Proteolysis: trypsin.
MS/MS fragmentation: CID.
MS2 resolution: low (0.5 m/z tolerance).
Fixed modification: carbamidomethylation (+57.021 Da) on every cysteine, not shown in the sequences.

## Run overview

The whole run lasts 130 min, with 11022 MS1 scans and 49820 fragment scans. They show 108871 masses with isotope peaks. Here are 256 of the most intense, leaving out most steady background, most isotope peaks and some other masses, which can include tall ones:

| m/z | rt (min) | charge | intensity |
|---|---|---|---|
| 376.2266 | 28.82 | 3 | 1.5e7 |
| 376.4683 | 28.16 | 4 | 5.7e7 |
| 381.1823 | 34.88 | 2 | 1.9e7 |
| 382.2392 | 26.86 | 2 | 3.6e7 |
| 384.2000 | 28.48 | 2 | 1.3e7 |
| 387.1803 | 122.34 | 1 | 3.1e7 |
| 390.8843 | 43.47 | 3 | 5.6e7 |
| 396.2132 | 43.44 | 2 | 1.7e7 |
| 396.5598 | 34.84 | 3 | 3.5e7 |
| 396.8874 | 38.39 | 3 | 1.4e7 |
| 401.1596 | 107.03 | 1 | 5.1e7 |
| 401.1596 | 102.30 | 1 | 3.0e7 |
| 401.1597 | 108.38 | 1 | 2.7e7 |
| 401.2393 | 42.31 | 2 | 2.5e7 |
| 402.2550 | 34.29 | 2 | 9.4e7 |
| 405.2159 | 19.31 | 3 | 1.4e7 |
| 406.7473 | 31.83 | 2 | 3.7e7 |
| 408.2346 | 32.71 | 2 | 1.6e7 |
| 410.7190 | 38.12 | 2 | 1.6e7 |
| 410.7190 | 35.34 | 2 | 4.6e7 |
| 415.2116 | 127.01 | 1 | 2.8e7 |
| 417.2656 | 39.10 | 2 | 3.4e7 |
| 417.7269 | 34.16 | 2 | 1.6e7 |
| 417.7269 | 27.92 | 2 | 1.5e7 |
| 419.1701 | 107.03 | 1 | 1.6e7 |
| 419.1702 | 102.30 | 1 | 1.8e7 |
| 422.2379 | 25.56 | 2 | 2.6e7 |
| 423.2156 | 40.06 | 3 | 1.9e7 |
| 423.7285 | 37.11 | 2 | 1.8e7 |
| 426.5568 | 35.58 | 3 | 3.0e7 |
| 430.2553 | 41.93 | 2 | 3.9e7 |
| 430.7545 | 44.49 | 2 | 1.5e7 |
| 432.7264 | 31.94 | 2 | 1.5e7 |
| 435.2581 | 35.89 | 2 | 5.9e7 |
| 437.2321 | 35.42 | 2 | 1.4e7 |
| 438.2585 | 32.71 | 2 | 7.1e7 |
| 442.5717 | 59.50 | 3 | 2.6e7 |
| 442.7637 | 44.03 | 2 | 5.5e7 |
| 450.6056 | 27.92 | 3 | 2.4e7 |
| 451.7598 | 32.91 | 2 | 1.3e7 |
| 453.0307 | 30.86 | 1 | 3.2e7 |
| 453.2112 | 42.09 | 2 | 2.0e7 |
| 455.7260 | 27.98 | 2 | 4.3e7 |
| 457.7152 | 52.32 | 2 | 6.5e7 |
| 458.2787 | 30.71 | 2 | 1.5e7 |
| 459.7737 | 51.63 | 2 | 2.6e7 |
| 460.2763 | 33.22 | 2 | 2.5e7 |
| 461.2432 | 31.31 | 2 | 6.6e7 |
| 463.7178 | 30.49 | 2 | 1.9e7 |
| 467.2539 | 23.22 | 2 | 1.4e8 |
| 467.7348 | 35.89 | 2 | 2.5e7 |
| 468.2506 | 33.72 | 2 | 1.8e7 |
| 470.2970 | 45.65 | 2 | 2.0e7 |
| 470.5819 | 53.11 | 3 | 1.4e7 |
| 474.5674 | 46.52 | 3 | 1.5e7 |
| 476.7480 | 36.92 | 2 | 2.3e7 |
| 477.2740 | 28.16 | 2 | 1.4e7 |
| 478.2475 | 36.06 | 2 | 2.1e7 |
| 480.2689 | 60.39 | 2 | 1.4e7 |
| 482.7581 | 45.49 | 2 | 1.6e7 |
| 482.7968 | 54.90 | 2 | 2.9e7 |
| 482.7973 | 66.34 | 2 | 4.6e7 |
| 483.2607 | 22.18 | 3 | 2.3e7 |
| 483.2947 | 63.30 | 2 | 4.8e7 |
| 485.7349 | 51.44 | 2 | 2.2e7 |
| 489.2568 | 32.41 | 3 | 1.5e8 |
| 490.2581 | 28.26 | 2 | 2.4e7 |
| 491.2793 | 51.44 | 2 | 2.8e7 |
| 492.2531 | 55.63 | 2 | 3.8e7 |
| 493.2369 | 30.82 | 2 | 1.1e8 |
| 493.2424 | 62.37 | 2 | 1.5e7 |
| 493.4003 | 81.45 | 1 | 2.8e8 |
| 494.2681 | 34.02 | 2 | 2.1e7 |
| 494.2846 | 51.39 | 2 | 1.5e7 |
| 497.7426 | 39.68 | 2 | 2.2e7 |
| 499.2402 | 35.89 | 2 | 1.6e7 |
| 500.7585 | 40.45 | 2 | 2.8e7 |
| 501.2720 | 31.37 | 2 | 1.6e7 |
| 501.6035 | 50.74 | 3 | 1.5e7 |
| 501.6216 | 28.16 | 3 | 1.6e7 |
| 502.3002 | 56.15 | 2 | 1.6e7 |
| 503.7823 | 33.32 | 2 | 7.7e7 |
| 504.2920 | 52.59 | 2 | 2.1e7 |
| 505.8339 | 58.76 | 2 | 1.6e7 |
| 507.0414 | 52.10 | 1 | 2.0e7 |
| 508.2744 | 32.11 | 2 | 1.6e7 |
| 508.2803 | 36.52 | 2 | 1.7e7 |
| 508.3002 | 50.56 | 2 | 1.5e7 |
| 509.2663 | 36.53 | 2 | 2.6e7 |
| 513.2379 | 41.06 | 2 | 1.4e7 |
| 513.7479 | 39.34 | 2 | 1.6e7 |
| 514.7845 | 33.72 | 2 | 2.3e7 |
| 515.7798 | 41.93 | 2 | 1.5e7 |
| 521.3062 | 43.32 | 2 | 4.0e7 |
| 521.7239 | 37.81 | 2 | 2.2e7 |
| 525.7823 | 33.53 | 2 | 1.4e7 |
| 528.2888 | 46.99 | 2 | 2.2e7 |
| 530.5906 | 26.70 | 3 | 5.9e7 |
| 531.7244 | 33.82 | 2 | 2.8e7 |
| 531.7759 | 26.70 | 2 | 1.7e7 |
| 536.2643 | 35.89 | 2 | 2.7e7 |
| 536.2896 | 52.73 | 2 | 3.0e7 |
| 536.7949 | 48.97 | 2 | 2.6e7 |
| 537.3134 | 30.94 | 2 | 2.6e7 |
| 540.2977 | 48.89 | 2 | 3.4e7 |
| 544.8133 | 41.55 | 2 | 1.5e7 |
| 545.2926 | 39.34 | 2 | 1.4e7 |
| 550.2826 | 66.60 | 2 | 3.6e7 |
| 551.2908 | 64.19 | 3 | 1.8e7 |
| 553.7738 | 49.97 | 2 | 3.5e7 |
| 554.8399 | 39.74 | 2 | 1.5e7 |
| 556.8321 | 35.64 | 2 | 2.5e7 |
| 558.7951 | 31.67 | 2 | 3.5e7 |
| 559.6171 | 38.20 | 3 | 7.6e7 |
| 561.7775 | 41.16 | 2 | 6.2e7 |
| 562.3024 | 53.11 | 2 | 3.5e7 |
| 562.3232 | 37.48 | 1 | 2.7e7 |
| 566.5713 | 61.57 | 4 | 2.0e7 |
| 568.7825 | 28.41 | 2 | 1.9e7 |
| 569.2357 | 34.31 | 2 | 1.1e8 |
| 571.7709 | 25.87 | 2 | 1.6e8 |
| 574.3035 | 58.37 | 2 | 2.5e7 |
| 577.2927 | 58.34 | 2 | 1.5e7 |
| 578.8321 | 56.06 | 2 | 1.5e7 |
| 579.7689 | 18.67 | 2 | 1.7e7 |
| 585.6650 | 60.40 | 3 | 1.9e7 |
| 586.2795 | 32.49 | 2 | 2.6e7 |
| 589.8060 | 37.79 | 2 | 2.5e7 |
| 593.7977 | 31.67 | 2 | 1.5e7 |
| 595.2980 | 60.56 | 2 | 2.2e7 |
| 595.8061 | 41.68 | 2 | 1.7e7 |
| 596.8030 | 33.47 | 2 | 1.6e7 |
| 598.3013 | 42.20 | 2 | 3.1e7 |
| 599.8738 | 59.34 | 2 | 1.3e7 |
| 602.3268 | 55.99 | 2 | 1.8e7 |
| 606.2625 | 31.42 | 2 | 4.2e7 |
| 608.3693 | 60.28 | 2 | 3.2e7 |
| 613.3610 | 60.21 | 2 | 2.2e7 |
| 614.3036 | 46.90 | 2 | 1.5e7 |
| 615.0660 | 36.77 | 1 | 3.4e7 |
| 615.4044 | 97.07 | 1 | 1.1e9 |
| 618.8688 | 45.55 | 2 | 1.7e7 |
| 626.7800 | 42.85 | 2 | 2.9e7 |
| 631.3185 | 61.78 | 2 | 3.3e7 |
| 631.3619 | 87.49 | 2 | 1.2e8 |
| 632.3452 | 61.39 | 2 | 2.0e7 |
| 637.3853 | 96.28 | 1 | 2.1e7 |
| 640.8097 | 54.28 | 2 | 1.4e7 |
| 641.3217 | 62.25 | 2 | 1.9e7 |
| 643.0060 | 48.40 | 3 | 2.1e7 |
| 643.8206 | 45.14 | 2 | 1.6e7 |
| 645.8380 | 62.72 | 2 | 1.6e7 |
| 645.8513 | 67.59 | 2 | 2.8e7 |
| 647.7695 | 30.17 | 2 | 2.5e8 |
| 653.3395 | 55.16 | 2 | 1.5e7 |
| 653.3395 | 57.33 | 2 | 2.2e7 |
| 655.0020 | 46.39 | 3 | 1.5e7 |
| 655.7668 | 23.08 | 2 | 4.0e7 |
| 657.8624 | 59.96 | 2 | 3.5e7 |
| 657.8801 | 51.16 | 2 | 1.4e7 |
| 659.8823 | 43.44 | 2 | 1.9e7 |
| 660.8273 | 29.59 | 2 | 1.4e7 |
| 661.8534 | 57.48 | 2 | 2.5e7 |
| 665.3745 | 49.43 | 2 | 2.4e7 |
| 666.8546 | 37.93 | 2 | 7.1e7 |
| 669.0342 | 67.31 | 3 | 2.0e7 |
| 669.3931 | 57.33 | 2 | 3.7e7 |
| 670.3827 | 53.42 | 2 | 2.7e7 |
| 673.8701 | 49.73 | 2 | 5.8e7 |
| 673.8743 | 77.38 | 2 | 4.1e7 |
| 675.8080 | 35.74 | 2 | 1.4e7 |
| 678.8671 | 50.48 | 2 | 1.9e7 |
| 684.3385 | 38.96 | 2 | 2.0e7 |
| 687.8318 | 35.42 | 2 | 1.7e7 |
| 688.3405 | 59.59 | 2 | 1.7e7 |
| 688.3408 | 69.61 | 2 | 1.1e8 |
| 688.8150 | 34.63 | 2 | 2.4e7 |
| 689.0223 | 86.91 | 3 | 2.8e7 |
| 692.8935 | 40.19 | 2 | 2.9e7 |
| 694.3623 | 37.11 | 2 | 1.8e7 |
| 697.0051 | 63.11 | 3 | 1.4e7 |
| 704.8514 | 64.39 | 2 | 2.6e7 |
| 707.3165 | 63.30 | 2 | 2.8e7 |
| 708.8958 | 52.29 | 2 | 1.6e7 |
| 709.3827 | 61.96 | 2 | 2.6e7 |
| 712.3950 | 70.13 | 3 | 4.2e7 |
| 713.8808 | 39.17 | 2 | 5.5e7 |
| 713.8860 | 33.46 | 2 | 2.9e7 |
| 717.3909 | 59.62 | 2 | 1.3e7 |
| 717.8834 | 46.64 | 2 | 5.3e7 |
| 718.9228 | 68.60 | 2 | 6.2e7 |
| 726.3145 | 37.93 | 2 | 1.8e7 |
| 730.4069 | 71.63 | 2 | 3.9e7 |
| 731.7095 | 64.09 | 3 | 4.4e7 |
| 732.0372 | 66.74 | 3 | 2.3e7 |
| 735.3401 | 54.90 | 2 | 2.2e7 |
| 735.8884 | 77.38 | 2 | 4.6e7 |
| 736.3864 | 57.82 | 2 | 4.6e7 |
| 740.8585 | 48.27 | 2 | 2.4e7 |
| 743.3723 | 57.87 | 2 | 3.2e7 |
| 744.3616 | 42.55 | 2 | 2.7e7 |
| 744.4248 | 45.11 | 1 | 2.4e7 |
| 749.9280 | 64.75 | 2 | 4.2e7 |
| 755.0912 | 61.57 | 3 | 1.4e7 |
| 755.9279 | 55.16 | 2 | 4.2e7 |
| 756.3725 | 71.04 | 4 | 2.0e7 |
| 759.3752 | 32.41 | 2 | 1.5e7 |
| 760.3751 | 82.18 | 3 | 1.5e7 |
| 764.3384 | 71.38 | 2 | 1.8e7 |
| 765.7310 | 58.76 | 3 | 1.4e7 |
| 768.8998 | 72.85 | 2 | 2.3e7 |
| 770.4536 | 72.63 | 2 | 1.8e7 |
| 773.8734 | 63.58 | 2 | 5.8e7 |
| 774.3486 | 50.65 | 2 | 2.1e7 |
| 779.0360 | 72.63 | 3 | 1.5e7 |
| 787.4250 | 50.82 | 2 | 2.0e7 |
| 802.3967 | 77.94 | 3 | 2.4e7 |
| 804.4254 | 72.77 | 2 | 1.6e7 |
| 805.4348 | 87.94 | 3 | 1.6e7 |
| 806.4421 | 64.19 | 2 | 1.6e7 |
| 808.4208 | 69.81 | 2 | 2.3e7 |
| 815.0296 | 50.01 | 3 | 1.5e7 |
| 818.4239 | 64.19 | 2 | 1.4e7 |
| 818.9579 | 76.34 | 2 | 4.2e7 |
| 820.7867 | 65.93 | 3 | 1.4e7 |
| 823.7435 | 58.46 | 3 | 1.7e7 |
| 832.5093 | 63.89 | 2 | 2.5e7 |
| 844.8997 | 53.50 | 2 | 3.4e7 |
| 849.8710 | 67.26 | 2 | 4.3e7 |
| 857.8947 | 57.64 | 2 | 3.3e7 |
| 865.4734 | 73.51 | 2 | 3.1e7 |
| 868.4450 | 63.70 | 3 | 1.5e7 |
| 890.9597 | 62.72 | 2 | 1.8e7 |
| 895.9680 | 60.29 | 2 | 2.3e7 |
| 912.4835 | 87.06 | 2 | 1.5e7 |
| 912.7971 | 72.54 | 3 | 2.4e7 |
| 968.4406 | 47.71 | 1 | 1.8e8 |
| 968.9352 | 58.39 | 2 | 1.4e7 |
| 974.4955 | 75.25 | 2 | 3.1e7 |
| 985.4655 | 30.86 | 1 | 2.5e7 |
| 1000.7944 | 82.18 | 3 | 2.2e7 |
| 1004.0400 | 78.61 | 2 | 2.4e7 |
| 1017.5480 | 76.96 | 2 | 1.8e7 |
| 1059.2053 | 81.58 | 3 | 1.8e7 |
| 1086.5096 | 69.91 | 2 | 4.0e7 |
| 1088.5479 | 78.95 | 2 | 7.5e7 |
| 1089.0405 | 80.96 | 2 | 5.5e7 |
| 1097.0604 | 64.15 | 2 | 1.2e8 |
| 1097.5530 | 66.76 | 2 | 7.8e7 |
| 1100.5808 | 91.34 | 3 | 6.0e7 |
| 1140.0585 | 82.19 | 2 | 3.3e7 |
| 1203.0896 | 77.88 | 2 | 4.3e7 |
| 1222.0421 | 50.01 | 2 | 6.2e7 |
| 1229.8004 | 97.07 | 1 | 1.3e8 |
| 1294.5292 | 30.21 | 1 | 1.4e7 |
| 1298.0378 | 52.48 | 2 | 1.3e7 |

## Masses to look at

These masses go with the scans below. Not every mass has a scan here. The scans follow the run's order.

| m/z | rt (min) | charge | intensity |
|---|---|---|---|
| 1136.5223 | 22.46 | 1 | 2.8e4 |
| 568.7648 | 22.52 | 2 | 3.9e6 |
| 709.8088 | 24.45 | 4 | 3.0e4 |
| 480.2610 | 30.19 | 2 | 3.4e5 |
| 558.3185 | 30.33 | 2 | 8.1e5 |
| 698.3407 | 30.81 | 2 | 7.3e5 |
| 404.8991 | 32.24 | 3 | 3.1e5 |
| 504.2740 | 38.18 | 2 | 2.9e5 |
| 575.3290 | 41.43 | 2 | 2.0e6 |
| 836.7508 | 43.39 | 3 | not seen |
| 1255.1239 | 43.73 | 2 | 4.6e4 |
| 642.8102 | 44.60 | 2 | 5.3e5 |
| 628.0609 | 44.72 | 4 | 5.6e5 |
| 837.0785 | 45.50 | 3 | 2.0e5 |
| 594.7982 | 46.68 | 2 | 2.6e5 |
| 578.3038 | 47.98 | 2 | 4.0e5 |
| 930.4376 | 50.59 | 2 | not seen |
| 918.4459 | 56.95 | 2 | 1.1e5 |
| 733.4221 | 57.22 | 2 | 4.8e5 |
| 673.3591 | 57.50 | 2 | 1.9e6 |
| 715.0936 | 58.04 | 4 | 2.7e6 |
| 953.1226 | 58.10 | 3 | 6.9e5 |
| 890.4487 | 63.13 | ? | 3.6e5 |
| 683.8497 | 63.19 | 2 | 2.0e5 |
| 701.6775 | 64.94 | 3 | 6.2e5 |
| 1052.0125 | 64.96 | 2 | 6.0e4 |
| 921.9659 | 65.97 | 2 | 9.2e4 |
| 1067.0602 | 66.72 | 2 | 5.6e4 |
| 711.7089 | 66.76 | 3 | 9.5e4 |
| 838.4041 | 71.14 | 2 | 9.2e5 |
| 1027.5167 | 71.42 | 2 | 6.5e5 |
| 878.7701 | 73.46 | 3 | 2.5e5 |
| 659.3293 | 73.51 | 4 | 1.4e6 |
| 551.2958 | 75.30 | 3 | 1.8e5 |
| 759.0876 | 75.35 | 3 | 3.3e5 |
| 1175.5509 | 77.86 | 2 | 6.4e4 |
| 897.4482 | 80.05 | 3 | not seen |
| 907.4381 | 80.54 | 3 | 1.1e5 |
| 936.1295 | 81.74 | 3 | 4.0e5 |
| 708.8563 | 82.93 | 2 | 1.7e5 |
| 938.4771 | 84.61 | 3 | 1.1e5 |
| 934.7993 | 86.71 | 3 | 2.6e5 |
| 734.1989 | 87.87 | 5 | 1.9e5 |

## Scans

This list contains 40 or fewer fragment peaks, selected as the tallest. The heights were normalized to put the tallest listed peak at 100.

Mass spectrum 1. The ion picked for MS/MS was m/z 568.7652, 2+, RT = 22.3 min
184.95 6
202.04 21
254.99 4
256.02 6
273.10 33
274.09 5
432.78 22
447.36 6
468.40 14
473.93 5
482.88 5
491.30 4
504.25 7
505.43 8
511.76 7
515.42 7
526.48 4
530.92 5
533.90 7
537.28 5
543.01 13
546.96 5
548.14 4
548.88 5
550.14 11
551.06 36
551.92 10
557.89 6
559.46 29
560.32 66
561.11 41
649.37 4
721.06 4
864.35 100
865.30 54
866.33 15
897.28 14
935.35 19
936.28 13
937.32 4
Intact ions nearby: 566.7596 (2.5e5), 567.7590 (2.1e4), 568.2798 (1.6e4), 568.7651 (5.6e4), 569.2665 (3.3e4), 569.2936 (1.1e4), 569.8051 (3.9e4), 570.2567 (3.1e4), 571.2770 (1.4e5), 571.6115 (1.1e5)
Sequence: NSAPEFQDTK
Confidence: 0.90
Fragment ions:
184.95 b2-NH3+
202.04 b2+
254.99 b3-H2O+
256.02 b3-NH3+
273.10 b3+
432.78 y7++
468.40 y8++
491.30 y4+
511.76 y9++
559.46 precursor-H2O++
864.35 y7+
865.30 y7+ iso1
935.35 y8+
936.28 y8+ iso1

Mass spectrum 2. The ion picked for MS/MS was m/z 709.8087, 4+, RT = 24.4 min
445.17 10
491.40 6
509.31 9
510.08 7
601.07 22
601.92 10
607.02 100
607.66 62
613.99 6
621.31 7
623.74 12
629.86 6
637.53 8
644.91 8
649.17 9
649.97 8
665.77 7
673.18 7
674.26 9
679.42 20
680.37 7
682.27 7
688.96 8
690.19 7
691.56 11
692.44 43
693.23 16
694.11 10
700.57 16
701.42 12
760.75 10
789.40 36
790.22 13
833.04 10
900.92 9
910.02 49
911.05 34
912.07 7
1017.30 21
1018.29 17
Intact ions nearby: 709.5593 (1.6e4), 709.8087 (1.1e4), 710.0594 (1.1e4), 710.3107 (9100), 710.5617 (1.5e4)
Sequence: NEHEYDTQPGSGYGGRPQEYGSGHGR isolated at M+1
Confidence: 0.90
Fragment ions:
445.17 b7++
509.31 b8++
607.02 y18+++
629.86 b11++
673.18 b5+
679.42 y13++
760.75 y14++
789.40 y15++
833.04 y16++
900.92 y18-H2O++
910.02 y18++
1017.30 b8+
1018.29 b8+ iso1

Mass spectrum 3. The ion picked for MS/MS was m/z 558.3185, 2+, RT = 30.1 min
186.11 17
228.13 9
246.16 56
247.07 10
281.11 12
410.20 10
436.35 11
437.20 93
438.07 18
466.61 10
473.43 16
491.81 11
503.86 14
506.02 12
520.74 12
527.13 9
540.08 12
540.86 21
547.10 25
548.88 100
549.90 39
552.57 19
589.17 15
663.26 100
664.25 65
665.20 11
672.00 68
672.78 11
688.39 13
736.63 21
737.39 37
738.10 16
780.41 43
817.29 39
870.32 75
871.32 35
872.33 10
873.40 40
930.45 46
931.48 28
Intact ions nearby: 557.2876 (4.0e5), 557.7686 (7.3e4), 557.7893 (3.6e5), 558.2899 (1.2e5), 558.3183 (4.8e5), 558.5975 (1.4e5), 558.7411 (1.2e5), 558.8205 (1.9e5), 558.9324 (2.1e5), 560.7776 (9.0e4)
Sequence: GKLEVEVDVK
Confidence: 0.99
Fragment ions:
186.11 b2+
228.13 y2-H2O+
246.16 y2+
281.11 b3-H2O+
410.20 b4-H2O+
527.13 b5+
548.88 precursor-H2O++
589.17 y5+
688.39 y6+
737.39 b7-H2O+
817.29 y7+
870.32 b8+
871.32 b8+ iso1
930.45 y8+
931.48 y8+ iso1

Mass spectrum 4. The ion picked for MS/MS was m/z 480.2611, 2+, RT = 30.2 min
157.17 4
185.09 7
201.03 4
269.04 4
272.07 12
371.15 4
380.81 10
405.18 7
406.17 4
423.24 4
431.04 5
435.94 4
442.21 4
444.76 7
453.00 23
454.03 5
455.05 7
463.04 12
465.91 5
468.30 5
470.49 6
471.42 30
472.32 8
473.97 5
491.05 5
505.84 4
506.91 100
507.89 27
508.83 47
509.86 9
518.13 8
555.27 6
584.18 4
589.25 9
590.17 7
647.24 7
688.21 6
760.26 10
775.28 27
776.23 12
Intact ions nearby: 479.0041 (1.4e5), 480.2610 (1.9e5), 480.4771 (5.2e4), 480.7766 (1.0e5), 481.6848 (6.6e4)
Sequence: ALGEALTER
Confidence: 0.99
Fragment ions:
185.09 b2+
371.15 b4+
405.18 y3+
442.21 b5+
444.76 y8++
471.42 precursor-H2O++
555.27 b6+
589.25 y5+
775.28 y7+
776.23 y7+ iso1

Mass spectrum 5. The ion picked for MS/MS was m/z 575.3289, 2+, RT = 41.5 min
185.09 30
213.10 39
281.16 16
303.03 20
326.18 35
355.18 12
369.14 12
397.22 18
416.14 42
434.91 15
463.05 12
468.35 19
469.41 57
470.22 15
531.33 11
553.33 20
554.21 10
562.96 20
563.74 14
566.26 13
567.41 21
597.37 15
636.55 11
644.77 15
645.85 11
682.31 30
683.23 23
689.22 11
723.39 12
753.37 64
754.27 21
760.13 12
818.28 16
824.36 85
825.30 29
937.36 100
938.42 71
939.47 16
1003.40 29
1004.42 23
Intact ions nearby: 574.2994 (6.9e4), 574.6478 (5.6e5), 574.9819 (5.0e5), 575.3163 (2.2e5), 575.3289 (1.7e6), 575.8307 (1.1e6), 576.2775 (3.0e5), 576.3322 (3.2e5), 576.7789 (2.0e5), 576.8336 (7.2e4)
Sequence: VLIAAEYSGVK
Confidence: 0.99
Fragment ions:
185.09 a2+
213.10 b2+
303.03 y3+
326.18 b3+
369.14 a4+
397.22 b4+
468.35 b5+
469.41 y9++
553.33 y5+
566.26 precursor-H2O++
597.37 b6+
682.31 y6+
753.37 y7+
754.27 y7+ iso1
824.36 y8+
825.30 y8+ iso1
937.36 y9+
938.42 y9+ iso1
1003.40 b10+
1004.42 b10+ iso1

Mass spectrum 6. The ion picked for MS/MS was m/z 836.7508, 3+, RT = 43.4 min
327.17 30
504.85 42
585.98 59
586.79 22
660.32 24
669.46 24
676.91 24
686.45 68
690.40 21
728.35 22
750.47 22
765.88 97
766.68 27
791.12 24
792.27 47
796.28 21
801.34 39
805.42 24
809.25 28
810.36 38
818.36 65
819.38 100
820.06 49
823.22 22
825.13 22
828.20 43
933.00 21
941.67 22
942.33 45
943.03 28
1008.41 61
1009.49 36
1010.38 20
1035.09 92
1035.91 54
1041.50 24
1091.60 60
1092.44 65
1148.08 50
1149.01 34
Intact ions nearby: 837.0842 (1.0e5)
Sequence: NVIIWGNHSSTQYPDVNHATVR
Confidence: 0.90
Fragment ions:
327.17 b3+
504.85 y9++
660.32 b12-H2O++
669.46 b12++
690.40 y18+++
728.35 y19+++
765.88 y20+++
796.28 y7+
933.00 y17-H2O++
942.33 y17++
1008.41 y9+
1009.49 y9+ iso1
1035.09 y18++
1091.60 y19++
1148.08 y20++

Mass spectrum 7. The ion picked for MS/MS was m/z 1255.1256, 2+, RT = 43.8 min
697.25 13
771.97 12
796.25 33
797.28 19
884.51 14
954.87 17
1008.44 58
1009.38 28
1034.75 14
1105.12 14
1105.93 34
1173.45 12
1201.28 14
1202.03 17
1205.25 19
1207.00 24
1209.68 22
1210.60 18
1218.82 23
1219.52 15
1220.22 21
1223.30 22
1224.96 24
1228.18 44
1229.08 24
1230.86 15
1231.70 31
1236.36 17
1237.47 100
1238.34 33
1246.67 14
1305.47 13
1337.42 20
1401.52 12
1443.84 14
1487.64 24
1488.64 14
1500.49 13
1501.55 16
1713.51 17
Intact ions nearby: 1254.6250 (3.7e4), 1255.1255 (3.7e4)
Sequence: NVIIWGNHSSTQYPDVNHATVR isolated at M+1
Confidence: 0.90
Fragment ions:
697.25 y6+
796.25 y7+
1008.44 y9+
1009.38 y9+ iso1
1209.68 b11+
1210.60 b11+ iso1
1337.42 b12+
1487.64 y13+
1488.64 y13+ iso1
1500.49 b13+

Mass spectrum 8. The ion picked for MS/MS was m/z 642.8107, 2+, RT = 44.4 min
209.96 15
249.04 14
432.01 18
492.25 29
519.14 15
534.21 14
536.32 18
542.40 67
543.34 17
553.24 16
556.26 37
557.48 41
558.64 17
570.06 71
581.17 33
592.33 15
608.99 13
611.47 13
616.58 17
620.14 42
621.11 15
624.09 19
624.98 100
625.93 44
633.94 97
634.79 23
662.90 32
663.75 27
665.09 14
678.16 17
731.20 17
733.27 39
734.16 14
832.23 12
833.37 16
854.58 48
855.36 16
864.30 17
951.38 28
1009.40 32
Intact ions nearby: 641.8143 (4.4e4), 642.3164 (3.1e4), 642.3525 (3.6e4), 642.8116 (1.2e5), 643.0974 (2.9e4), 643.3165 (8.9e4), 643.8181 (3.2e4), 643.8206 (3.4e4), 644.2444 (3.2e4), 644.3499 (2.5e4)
Sequence: IGYSMITDAEGK
Confidence: 0.99
Fragment ions:
519.14 y5+
534.21 b5-H2O+
620.14 y6+
621.11 y6+ iso1
633.94 precursor-H2O++
665.09 b6+
733.27 y7+
734.16 y7+ iso1
864.30 y8+
951.38 y9+

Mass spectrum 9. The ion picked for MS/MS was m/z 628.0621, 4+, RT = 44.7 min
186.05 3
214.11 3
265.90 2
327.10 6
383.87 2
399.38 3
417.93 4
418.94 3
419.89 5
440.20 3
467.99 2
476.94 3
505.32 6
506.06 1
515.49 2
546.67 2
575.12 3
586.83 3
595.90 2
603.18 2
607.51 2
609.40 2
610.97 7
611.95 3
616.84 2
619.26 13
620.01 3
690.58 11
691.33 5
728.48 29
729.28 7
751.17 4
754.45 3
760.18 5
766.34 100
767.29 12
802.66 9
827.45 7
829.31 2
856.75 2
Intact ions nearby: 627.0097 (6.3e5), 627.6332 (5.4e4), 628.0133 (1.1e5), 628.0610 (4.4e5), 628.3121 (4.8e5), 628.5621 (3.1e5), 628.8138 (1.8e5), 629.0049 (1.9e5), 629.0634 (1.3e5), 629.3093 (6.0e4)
Compared with scan 6, this peptide measures about 0.99 Da heavier. The peaks in common include that scan's b3+, y9++, y18+++, y19+++ and y20+++.
Sequence: NVIIWGNHSSTQYPDVN[Deamidated]HATVR
Confidence: 0.75
Fragment ions:
186.05 a2+
214.11 b2+
327.10 b3+
440.20 b4+
505.32 y9++
586.83 y10++
690.58 y18+++
728.48 y19+++
766.34 y20+++

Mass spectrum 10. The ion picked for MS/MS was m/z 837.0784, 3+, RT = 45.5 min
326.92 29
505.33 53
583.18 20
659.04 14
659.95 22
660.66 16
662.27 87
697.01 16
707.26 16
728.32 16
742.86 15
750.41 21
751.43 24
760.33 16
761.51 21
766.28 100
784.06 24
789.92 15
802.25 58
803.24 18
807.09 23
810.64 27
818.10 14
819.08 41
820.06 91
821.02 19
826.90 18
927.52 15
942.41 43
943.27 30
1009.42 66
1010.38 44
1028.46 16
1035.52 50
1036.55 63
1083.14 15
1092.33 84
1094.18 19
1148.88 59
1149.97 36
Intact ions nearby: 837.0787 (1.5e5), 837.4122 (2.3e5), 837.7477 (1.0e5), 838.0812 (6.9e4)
Compared with scan 6, this peptide measures about 0.98 Da heavier. Recurring here: scan 6's b3+, y9++, y17++, y18++, y19+++ and y20+++.
Sequence: NVIIWGNHSSTQYPDVN[Deamidated]HATVR
Confidence: 0.75
Fragment ions:
326.92 b3+
505.33 y9++
583.18 y5+
660.66 b12-NH3++ or b12-H2O++
728.32 y19+++
766.28 y20+++
942.41 y17++
1009.42 y9+
1010.38 y9+ iso1
1035.52 y18++
1083.14 y19-H2O++
1092.33 y19++
1148.88 y20++

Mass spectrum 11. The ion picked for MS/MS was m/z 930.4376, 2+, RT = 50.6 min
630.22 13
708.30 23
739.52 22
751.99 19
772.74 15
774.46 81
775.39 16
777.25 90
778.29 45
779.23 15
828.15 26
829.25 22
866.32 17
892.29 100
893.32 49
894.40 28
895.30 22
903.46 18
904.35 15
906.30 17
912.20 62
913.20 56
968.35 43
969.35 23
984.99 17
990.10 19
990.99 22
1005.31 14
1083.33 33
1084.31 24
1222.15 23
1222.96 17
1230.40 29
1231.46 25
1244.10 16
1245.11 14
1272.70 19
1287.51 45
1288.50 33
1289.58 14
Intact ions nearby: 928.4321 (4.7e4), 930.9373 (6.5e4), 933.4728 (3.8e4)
Sequence: SDIEQGPQIDPEQFEK
Confidence: 0.99
Fragment ions:
630.22 b6+
708.30 y12++
772.74 y13++
777.25 y6+
778.29 y6+ iso1
892.29 y7+
893.32 y7+ iso1
968.35 b9+
969.35 b9+ iso1
1005.31 y8+
1083.33 b10+
1084.31 b10+ iso1
1230.40 y10+
1231.46 y10+ iso1
1287.51 y11+
1288.50 y11+ iso1

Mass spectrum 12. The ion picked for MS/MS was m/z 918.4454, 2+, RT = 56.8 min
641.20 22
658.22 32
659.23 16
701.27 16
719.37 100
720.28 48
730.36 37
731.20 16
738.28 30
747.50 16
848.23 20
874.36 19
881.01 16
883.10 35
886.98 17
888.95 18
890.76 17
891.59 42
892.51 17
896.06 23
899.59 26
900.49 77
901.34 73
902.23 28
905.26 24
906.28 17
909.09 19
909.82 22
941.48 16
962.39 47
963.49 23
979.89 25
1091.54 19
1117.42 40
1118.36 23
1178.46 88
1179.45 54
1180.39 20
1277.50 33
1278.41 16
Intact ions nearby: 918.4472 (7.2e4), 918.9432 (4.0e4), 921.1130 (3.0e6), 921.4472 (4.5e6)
Sequence: MENLAVSEGGEPSFAGLK
Confidence: 0.90
Fragment ions:
641.20 b6-NH3+
658.22 b6+
659.23 b6+ iso1
701.27 y7-H2O+
719.37 y7+
720.28 y7+ iso1
848.23 y8+
874.36 b8+
905.26 y9+
906.28 y9+ iso1
962.39 y10+
963.49 y10+ iso1
1091.54 y11+
1117.42 b11+
1118.36 b11+ iso1
1178.46 y12+
1179.45 y12+ iso1
1277.50 y13+
1278.41 y13+ iso1

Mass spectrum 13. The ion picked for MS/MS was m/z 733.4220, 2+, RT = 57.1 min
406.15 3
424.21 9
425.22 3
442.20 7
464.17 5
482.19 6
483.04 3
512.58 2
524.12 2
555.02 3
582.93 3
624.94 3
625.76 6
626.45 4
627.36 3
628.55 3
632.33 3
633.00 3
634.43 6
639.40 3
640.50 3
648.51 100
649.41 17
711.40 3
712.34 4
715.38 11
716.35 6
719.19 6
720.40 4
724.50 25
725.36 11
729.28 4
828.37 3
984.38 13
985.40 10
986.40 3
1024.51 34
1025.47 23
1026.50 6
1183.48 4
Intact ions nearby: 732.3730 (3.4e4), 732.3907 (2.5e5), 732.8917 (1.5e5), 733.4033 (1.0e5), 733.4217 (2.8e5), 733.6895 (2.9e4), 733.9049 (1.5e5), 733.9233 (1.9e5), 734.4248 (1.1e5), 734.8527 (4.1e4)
Sequence: SPVGTPVVPSLSLGR
Confidence: 0.90
Fragment ions:
424.21 b5-H2O+
425.22 b5-H2O+ iso1
442.20 b5+
632.33 y6+
711.40 y7-H2O+
712.34 y7-NH3+
724.50 precursor-H2O++
729.28 y7+
828.37 y8+
1024.51 y10+
1025.47 y10+ iso1

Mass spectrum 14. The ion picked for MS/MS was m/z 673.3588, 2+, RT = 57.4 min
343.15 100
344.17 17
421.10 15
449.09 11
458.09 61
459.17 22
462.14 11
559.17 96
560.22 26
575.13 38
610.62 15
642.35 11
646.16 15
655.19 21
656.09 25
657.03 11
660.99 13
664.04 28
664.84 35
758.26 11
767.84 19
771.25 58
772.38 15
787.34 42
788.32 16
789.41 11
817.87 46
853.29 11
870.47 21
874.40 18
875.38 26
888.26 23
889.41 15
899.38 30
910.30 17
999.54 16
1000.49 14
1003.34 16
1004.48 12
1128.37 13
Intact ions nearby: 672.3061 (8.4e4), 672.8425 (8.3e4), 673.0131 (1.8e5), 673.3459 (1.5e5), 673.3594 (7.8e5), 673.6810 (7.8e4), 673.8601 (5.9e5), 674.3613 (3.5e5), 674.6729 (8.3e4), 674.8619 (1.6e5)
Sequence: AFGADLVLTDPAR
Confidence: 0.99
Fragment ions:
343.15 y3+
458.09 y4+
459.17 y4+ iso1
462.14 b5+
559.17 y5+
560.22 y5+ iso1
575.13 b6+
655.19 y6-NH3+
771.25 y7+
772.38 y7+ iso1
787.34 b8+
788.32 b8+ iso1
888.26 b9+
889.41 b9+ iso1
999.54 y9+
1003.34 b10+
1004.48 b10+ iso1

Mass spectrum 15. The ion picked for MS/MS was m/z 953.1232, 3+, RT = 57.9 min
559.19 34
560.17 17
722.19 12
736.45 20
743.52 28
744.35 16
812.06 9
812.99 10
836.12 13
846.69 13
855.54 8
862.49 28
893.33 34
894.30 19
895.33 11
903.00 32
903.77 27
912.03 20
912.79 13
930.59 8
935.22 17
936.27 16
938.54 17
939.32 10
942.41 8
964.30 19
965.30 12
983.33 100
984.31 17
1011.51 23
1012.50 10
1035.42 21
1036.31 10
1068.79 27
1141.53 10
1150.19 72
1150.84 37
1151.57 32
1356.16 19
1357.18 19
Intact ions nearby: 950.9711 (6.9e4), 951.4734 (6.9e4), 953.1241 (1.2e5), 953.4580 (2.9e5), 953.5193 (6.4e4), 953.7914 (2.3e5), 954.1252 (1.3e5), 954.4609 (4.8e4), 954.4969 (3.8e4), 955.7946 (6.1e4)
Sequence: VGGLNHSHATQDLYESIAAGNYPEWK
Confidence: 0.90
Fragment ions:
559.19 y4+
722.19 y5+
812.06 b15++ or y14-H2O++
836.12 y6+
855.54 b16++
893.33 y7+
894.30 y7+ iso1
903.00 b17-H2O++
912.03 b17++
938.54 b18-H2O++
942.41 y16++
964.30 y8+
965.30 y8+ iso1
983.33 b19++
1011.51 b20++
1035.42 y9+
1036.31 y9+ iso1
1068.79 b21++
1150.19 b22++
1356.16 b25++

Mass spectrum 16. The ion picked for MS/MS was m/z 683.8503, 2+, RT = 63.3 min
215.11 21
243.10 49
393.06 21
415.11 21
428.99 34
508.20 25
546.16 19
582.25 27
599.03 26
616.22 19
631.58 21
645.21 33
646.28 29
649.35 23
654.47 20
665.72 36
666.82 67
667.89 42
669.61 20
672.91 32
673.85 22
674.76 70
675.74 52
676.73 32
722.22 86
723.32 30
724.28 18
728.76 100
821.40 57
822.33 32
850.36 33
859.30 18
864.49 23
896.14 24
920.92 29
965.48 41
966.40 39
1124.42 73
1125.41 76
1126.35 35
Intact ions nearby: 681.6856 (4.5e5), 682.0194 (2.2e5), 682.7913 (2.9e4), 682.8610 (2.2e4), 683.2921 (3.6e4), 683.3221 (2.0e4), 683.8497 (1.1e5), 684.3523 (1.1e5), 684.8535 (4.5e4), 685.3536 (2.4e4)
Sequence: IEGDMVTLDFVK
Confidence: 0.99
Fragment ions:
215.11 a2+
243.10 b2+
393.06 y3+
415.11 b4+
508.20 y4+
546.16 b5+
645.21 b6+
674.76 precursor-H2O++
722.22 y6+
723.32 y6+ iso1
821.40 y7+
822.33 y7+ iso1
859.30 b8+
1124.42 y10+

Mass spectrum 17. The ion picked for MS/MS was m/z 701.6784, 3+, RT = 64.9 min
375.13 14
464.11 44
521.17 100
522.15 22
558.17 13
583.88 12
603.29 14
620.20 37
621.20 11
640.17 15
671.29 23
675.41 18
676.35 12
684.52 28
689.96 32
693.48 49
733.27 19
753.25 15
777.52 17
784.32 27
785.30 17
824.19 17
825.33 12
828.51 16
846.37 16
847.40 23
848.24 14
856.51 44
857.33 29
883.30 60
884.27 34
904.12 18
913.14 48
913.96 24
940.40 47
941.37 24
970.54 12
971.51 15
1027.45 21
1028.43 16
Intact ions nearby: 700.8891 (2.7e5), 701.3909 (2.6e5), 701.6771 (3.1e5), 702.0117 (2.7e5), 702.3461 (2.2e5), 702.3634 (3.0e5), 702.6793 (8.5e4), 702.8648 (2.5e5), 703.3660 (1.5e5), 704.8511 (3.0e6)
Sequence: YDIGTGFGHFAIATQDVYK
Confidence: 0.90
Fragment ions:
583.88 b11++
640.17 b12++
675.41 y12++
753.25 y6+
777.52 y14++
824.19 y7+
825.33 y7+ iso1
856.51 y16++
904.12 y17-H2O++
913.14 y17++

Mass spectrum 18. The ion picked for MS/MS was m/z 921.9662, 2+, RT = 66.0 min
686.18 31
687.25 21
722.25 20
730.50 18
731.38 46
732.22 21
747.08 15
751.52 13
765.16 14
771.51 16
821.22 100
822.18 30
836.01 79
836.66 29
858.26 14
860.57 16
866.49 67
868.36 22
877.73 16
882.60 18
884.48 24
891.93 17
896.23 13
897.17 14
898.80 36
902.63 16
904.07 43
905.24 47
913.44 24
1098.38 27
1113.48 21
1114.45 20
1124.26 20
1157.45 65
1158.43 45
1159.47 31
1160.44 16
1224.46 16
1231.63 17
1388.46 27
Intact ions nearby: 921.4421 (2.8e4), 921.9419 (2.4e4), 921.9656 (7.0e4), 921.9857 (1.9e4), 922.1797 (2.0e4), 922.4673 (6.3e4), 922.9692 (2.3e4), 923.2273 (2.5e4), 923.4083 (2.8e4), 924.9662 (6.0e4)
Sequence: MVQVDIPQSLLEEEGR
Confidence: 0.60
Fragment ions:
686.18 b6+
765.16 b7-H2O+
1157.45 y10+
1158.43 y10+ iso1
1224.46 b11+

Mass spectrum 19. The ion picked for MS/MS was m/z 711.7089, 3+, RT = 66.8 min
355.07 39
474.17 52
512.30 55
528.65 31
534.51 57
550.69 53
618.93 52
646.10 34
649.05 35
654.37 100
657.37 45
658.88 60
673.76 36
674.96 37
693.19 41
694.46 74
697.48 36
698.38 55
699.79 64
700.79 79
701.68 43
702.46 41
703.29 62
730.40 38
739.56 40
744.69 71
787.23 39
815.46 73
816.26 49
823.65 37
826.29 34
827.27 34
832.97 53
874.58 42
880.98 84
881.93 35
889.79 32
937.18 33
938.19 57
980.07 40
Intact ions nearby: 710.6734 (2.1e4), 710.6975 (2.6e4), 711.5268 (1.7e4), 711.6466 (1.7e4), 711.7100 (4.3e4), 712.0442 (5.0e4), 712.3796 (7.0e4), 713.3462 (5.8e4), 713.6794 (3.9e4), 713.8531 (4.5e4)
Sequence: IGAIMGLGIAYANTQNEQIR
Confidence: 0.90
Fragment ions:
618.93 y10++
654.37 y11++
673.76 b14++
739.56 y13++
787.23 y6+
980.07 b19++

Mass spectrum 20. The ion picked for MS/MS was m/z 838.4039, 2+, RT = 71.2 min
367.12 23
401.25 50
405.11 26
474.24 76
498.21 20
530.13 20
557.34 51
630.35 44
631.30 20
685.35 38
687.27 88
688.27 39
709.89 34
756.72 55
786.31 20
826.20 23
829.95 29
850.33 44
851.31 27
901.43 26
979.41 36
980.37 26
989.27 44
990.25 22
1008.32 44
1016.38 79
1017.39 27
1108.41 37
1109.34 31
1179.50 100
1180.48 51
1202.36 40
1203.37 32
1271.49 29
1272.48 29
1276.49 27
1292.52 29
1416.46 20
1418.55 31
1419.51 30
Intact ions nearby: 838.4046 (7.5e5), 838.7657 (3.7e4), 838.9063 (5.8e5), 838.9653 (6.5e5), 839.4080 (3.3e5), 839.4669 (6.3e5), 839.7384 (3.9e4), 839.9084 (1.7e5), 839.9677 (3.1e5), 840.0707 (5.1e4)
Sequence: AWFYEEYGGVDVLK
Confidence: 0.99
Fragment ions:
405.11 b3+
474.24 y4+
630.35 y6+
631.30 y6+ iso1
687.27 y7+
688.27 y7+ iso1
709.89 y12++
826.20 b6+
850.33 y8+
851.31 y8+ iso1
979.41 y9+
980.37 y9+ iso1
989.27 b7+
990.25 b7+ iso1
1108.41 y10+
1109.34 y10+ iso1
1202.36 b10+
1203.37 b10+ iso1
1271.49 y11+
1416.46 b12+
1418.55 y12+
1419.51 y12+ iso1

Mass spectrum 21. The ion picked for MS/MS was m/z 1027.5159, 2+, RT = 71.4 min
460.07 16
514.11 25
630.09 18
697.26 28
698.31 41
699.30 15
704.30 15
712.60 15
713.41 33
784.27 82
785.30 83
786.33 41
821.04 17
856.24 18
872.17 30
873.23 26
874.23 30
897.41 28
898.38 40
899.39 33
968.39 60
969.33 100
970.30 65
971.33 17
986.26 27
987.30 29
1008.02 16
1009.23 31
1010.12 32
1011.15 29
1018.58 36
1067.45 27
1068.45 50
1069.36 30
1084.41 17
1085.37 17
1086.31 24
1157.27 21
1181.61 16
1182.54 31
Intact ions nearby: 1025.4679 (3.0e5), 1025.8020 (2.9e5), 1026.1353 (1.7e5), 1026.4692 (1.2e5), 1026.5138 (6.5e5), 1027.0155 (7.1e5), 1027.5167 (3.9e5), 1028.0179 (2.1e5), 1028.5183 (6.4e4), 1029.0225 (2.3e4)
Sequence: [Gln->pyro-Glu]-QM[Oxidation]GLSDKDIVALSGGHTLGR
Confidence: 0.90
Fragment ions:
697.26 y7+
784.27 y8+
856.24 b8-H2O+
874.23 b8+
897.41 y9+
898.38 y18++
968.39 y10+
969.33 b9-H2O+
970.30 b9-H2O+ iso1
987.30 b9+
1018.58 precursor-H2O++
1067.45 y11+
1086.31 b10+

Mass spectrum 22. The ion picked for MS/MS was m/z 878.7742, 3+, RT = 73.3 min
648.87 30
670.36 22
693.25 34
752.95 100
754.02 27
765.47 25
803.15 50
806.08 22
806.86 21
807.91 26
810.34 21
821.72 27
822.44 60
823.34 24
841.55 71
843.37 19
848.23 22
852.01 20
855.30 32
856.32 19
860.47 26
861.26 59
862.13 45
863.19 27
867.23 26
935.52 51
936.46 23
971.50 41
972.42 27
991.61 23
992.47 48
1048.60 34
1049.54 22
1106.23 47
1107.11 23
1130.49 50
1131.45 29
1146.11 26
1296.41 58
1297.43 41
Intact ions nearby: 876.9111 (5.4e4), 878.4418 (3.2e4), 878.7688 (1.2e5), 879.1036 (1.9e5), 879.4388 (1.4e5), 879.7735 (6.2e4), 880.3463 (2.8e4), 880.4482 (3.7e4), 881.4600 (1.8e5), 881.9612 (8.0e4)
Sequence: LGGPVDILHLDAHPDIYDAFEGNR
Confidence: 0.90
Fragment ions:
648.87 y11++
693.25 y6+
752.95 y13++
765.47 b8+
803.15 y21+++
810.34 y14++
867.23 y15++
935.52 y16++
971.50 b18++ or y8+
992.47 y17++
1048.60 y18++
1106.23 y19++
1130.49 b11+
1131.45 b11+ iso1
1296.41 y11+
1297.43 y11+ iso1

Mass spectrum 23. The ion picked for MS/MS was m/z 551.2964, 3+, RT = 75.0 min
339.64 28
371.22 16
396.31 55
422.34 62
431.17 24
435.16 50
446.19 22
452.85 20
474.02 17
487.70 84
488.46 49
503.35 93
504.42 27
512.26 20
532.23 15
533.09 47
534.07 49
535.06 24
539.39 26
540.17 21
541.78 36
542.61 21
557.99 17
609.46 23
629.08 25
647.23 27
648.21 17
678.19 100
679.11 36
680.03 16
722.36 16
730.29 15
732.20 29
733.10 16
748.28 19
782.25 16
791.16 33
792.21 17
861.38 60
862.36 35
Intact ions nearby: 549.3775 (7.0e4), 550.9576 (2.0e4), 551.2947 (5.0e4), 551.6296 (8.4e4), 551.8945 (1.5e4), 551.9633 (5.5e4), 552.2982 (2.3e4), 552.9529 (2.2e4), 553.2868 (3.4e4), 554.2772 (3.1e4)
Sequence: KYELLTIIQDMER
Confidence: 0.99
Fragment ions:
339.64 y5++
396.31 y6++
431.17 b7++
435.16 y3+
452.85 y7++
487.70 b8++
503.35 y8++
534.07 b4+
609.46 b10++
647.23 b5+
678.19 y5+
679.11 y5+ iso1
730.29 b12-H2O++ or b6-H2O+
748.28 b6+
791.16 y6+
792.21 y6+ iso1
861.38 b7+
862.36 b7+ iso1

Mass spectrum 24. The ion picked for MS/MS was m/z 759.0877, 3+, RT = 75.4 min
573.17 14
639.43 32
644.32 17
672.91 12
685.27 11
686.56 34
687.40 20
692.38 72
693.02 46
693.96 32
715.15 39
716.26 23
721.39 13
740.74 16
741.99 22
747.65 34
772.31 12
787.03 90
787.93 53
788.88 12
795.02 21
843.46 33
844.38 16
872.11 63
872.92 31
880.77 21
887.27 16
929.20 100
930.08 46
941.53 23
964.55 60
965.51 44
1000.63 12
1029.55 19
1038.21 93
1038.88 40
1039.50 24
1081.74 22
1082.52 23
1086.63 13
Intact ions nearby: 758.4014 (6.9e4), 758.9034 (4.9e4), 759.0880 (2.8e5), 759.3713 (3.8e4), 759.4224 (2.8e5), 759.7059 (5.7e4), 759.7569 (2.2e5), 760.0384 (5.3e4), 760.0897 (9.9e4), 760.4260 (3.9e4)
Sequence: LSFANGLWVDQTLPLKPTFK
Confidence: 0.90
Fragment ions:
573.17 b6-NH3+
644.32 y11++
772.31 b14++
787.03 y13++
843.46 y14++
872.11 y15++
929.20 y16++
964.55 y17++
1038.21 y18++
1081.74 y19++

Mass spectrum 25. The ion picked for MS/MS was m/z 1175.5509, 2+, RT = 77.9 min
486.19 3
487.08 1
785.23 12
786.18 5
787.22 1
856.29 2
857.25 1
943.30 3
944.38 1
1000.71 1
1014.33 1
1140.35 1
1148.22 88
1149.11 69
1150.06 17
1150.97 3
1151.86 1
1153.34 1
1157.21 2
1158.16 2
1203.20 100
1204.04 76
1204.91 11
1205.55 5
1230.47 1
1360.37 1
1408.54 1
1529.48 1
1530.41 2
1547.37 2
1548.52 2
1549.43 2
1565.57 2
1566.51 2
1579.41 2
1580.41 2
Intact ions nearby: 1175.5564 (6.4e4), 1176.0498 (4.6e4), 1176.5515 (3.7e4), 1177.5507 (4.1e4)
Sequence: FSLYFLGYEDTASAPSDPVDR
Confidence: 0.90
Fragment ions:
486.19 y4+
785.23 y7+
786.18 y7+ iso1
856.29 y8+
857.25 y8+ iso1
943.30 y9+
944.38 y9+ iso1
1548.52 b14-NH3+
1549.43 b14-NH3+ iso1
1565.57 b14+
1566.51 b14+ iso1

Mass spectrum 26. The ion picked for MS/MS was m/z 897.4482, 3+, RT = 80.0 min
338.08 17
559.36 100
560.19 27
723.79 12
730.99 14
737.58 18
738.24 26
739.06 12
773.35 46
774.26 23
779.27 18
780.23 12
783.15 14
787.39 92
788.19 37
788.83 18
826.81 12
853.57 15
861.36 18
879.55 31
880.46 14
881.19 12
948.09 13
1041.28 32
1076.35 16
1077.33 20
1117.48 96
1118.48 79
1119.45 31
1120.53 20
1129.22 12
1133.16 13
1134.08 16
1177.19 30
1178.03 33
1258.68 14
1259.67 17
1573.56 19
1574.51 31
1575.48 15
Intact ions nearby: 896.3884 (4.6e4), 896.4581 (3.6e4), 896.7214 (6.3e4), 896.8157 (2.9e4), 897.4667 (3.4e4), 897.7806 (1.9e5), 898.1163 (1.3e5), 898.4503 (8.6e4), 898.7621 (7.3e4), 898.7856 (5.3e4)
Sequence: DFYIAGESYAGHYVPQLSQLIYR
Confidence: 0.99
Fragment ions:
338.08 y2+
559.36 y9++ or b10++
738.24 b13++
779.27 y6+
787.39 b14++ or y13++
826.81 b15-H2O++
948.09 y16++
1041.28 y18++
1076.35 y19++
1117.48 y9+
1118.48 y9+ iso1
1133.16 y20++
1177.19 b21++
1258.68 b22++
1573.56 b14+

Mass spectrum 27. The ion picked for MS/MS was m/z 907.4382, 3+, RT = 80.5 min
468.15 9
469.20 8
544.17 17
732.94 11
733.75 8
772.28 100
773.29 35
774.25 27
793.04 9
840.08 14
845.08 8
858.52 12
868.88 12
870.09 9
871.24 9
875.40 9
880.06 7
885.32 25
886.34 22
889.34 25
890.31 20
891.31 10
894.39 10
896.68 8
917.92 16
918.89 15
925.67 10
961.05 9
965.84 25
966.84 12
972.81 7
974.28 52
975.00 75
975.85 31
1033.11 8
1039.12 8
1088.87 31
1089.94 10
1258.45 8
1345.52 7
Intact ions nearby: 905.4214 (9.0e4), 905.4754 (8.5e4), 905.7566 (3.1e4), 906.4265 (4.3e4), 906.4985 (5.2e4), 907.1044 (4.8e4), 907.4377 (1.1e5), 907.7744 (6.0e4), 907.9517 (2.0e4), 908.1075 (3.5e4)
Sequence: LVHEPPNYFGDFFDGVLPMPANSR isolated at M+1
Confidence: 0.90
Fragment ions:
544.17 y5+
772.28 y7+
773.29 y7+ iso1
840.08 b14++
868.88 b15++
885.32 y8+ or y16++
917.92 b16++
965.84 b17-NH3++ or b17-H2O++
974.28 b17++
1088.87 b19++

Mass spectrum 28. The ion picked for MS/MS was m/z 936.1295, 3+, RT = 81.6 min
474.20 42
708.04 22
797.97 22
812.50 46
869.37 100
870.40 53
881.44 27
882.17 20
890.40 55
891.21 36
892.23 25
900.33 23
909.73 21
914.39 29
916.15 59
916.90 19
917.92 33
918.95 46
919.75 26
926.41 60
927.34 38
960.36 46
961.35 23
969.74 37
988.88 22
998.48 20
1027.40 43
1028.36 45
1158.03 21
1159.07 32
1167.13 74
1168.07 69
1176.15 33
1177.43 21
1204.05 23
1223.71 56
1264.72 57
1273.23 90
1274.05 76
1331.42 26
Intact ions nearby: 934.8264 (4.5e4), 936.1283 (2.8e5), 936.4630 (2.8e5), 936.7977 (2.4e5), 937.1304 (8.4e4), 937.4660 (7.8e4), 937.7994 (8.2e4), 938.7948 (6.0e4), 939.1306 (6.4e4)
Sequence: HDYGN[Deamidated]GVSTLCLIYNATGGPLQLVDK
Confidence: 0.75
Fragment ions:
474.20 y4+
797.97 b14++
812.50 y7+
869.37 y8+
870.40 y8+ iso1
881.44 y16++ or b16-H2O++
890.40 b16++
926.41 y9+
927.34 y9+ iso1
960.36 b18-H2O++
969.74 b18++
988.88 y18++ or b19-H2O++
1027.40 y10+
1028.36 b10-NH3+
1158.03 b22-H2O++
1167.13 b22++
1177.43 a11+
1223.71 b23++
1273.23 b24++

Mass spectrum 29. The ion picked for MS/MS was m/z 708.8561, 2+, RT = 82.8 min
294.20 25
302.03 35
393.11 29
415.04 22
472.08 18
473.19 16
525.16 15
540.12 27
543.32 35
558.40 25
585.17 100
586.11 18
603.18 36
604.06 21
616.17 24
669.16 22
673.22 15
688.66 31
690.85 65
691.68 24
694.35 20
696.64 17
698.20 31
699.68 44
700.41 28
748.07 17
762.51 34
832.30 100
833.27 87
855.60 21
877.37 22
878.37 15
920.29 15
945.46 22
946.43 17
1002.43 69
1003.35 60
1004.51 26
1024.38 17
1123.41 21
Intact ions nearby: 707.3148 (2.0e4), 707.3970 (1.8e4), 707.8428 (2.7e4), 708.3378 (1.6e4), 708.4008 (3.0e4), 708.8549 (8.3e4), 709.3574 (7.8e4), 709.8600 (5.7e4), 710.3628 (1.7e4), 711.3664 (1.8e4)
Sequence: DADLGIYEFVFK
Confidence: 0.99
Fragment ions:
294.20 y2+
302.03 b3+
393.11 y3+
415.04 b4+
472.08 b5+
540.12 y4+
558.40 y9++
585.17 b6+
586.11 b6+ iso1
616.17 y10++
669.16 y5+
699.68 precursor-H2O++
832.30 y6+
877.37 b8+
878.37 b8+ iso1
945.46 y7+
946.43 y7+ iso1
1002.43 y8+
1024.38 b9+
1123.41 b10+

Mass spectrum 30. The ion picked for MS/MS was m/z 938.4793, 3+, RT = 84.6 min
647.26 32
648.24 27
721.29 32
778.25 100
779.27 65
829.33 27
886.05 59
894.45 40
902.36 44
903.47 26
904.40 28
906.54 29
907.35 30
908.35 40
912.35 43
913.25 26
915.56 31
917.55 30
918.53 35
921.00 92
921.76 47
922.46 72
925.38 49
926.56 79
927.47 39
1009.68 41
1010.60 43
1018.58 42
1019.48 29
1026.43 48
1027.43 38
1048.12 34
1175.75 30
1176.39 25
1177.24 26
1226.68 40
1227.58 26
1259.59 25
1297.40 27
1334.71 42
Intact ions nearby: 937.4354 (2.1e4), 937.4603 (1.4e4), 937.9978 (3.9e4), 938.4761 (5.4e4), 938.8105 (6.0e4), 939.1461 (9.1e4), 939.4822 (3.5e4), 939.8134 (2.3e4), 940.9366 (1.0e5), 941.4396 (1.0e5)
Sequence: KLGDSDLLISEITLGTMTFGEQTSEK
Confidence: 0.90
Fragment ions:
721.29 y6+
778.25 y7+
779.27 y7+ iso1
829.33 b16++
894.45 b17++
925.38 y8+
1018.58 b19++
1026.43 y9+
1027.43 y9+ iso1
1175.75 b22++
1297.40 y12-H2O+

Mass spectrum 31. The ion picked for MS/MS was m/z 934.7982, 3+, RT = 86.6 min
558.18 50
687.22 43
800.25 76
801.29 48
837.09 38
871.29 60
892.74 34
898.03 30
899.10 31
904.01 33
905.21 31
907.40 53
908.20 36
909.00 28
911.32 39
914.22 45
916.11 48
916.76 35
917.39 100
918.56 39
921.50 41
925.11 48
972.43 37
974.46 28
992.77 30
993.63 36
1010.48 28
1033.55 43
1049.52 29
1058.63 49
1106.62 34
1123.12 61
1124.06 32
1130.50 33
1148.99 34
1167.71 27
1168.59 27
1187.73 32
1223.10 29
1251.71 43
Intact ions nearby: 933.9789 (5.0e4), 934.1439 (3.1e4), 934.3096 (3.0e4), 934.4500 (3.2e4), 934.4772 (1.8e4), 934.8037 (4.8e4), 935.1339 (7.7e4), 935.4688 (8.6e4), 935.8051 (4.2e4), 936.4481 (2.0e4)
Sequence: DKYSGVTYADLFQLASATAIEEAGGPK
Confidence: 0.90
Fragment ions:
558.18 y6+
687.22 y7+
800.25 y8+
837.09 b15++
871.29 y9+
914.22 b8+
916.11 b17++
972.43 y10+
992.77 b19-H2O++
1049.52 b20-H2O++
1058.63 b20++
1123.12 b21++
1130.50 y12+
1187.73 b22++
1223.10 b23++
1251.71 b24++

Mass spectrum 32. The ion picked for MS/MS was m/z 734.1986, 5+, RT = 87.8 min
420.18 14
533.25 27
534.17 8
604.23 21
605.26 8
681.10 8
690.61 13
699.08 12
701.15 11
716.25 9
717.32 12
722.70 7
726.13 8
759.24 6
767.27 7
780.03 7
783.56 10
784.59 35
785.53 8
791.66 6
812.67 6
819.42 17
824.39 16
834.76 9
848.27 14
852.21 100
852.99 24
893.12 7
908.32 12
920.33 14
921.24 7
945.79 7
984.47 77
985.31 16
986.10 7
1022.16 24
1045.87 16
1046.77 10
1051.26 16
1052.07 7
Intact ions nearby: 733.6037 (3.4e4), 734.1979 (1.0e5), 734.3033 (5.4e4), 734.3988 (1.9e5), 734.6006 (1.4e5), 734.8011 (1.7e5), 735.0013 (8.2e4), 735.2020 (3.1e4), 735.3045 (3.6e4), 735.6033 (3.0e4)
Sequence: VYIEQFEPDASKHELDAQVALKPLIDLALSVSK
Confidence: 0.90
Fragment ions:
420.18 y4+
533.25 y5+
534.17 y5+ iso1
604.23 y6+
605.26 y6+ iso1
699.08 y13++
701.15 b18+++
717.32 y7+
848.27 y16++
908.32 b24+++
920.33 y26+++
984.47 b26+++
1022.16 b27+++
1051.26 b18++

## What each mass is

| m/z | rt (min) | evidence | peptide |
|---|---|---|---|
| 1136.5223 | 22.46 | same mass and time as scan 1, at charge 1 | NSAPEFQDTK |
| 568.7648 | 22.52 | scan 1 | NSAPEFQDTK |
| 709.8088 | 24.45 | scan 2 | NEHEYDTQPGSGYGGRPQEYGSGHGR isolated at M+1 |
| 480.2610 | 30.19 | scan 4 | ALGEALTER |
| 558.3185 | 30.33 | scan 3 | GKLEVEVDVK |
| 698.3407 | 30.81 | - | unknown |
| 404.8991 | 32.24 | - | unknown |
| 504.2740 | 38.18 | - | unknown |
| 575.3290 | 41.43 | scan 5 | VLIAAEYSGVK |
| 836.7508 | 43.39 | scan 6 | NVIIWGNHSSTQYPDVNHATVR |
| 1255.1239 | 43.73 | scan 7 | NVIIWGNHSSTQYPDVNHATVR isolated at M+1 |
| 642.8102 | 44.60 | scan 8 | IGYSMITDAEGK |
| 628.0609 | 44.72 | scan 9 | NVIIWGNHSSTQYPDVN[Deamidated]HATVR (uncertain) |
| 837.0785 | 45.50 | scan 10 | NVIIWGNHSSTQYPDVN[Deamidated]HATVR (uncertain) |
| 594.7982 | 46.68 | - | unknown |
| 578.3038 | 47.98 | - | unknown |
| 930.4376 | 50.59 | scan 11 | SDIEQGPQIDPEQFEK |
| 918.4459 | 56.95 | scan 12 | MENLAVSEGGEPSFAGLK |
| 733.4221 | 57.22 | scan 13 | SPVGTPVVPSLSLGR |
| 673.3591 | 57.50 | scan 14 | AFGADLVLTDPAR |
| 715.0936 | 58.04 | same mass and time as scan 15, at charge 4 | VGGLNHSHATQDLYESIAAGNYPEWK |
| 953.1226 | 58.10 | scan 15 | VGGLNHSHATQDLYESIAAGNYPEWK |
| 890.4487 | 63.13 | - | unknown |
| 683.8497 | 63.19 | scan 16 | IEGDMVTLDFVK |
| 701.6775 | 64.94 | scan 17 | YDIGTGFGHFAIATQDVYK |
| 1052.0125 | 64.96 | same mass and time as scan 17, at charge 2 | YDIGTGFGHFAIATQDVYK |
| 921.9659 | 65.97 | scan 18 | MVQVDIPQSLLEEEGR (uncertain) |
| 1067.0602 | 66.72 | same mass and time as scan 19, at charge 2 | IGAIMGLGIAYANTQNEQIR |
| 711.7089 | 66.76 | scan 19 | IGAIMGLGIAYANTQNEQIR |
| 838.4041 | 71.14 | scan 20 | AWFYEEYGGVDVLK |
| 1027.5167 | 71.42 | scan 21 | [Gln->pyro-Glu]-QM[Oxidation]GLSDKDIVALSGGHTLGR |
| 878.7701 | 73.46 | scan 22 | LGGPVDILHLDAHPDIYDAFEGNR |
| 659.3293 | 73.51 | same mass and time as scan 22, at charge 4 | LGGPVDILHLDAHPDIYDAFEGNR |
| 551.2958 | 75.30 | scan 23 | KYELLTIIQDMER |
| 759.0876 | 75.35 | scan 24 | LSFANGLWVDQTLPLKPTFK |
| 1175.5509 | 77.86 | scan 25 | FSLYFLGYEDTASAPSDPVDR |
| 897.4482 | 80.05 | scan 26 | DFYIAGESYAGHYVPQLSQLIYR |
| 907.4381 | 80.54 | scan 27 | LVHEPPNYFGDFFDGVLPMPANSR isolated at M+1 |
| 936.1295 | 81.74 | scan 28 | HDYGN[Deamidated]GVSTLCLIYNATGGPLQLVDK (uncertain) |
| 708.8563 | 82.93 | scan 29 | DADLGIYEFVFK |
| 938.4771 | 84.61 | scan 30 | KLGDSDLLISEITLGTMTFGEQTSEK |
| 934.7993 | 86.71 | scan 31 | DKYSGVTYADLFQLASATAIEEAGGPK |
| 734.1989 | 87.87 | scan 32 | VYIEQFEPDASKHELDAQVALKPLIDLALSVSK |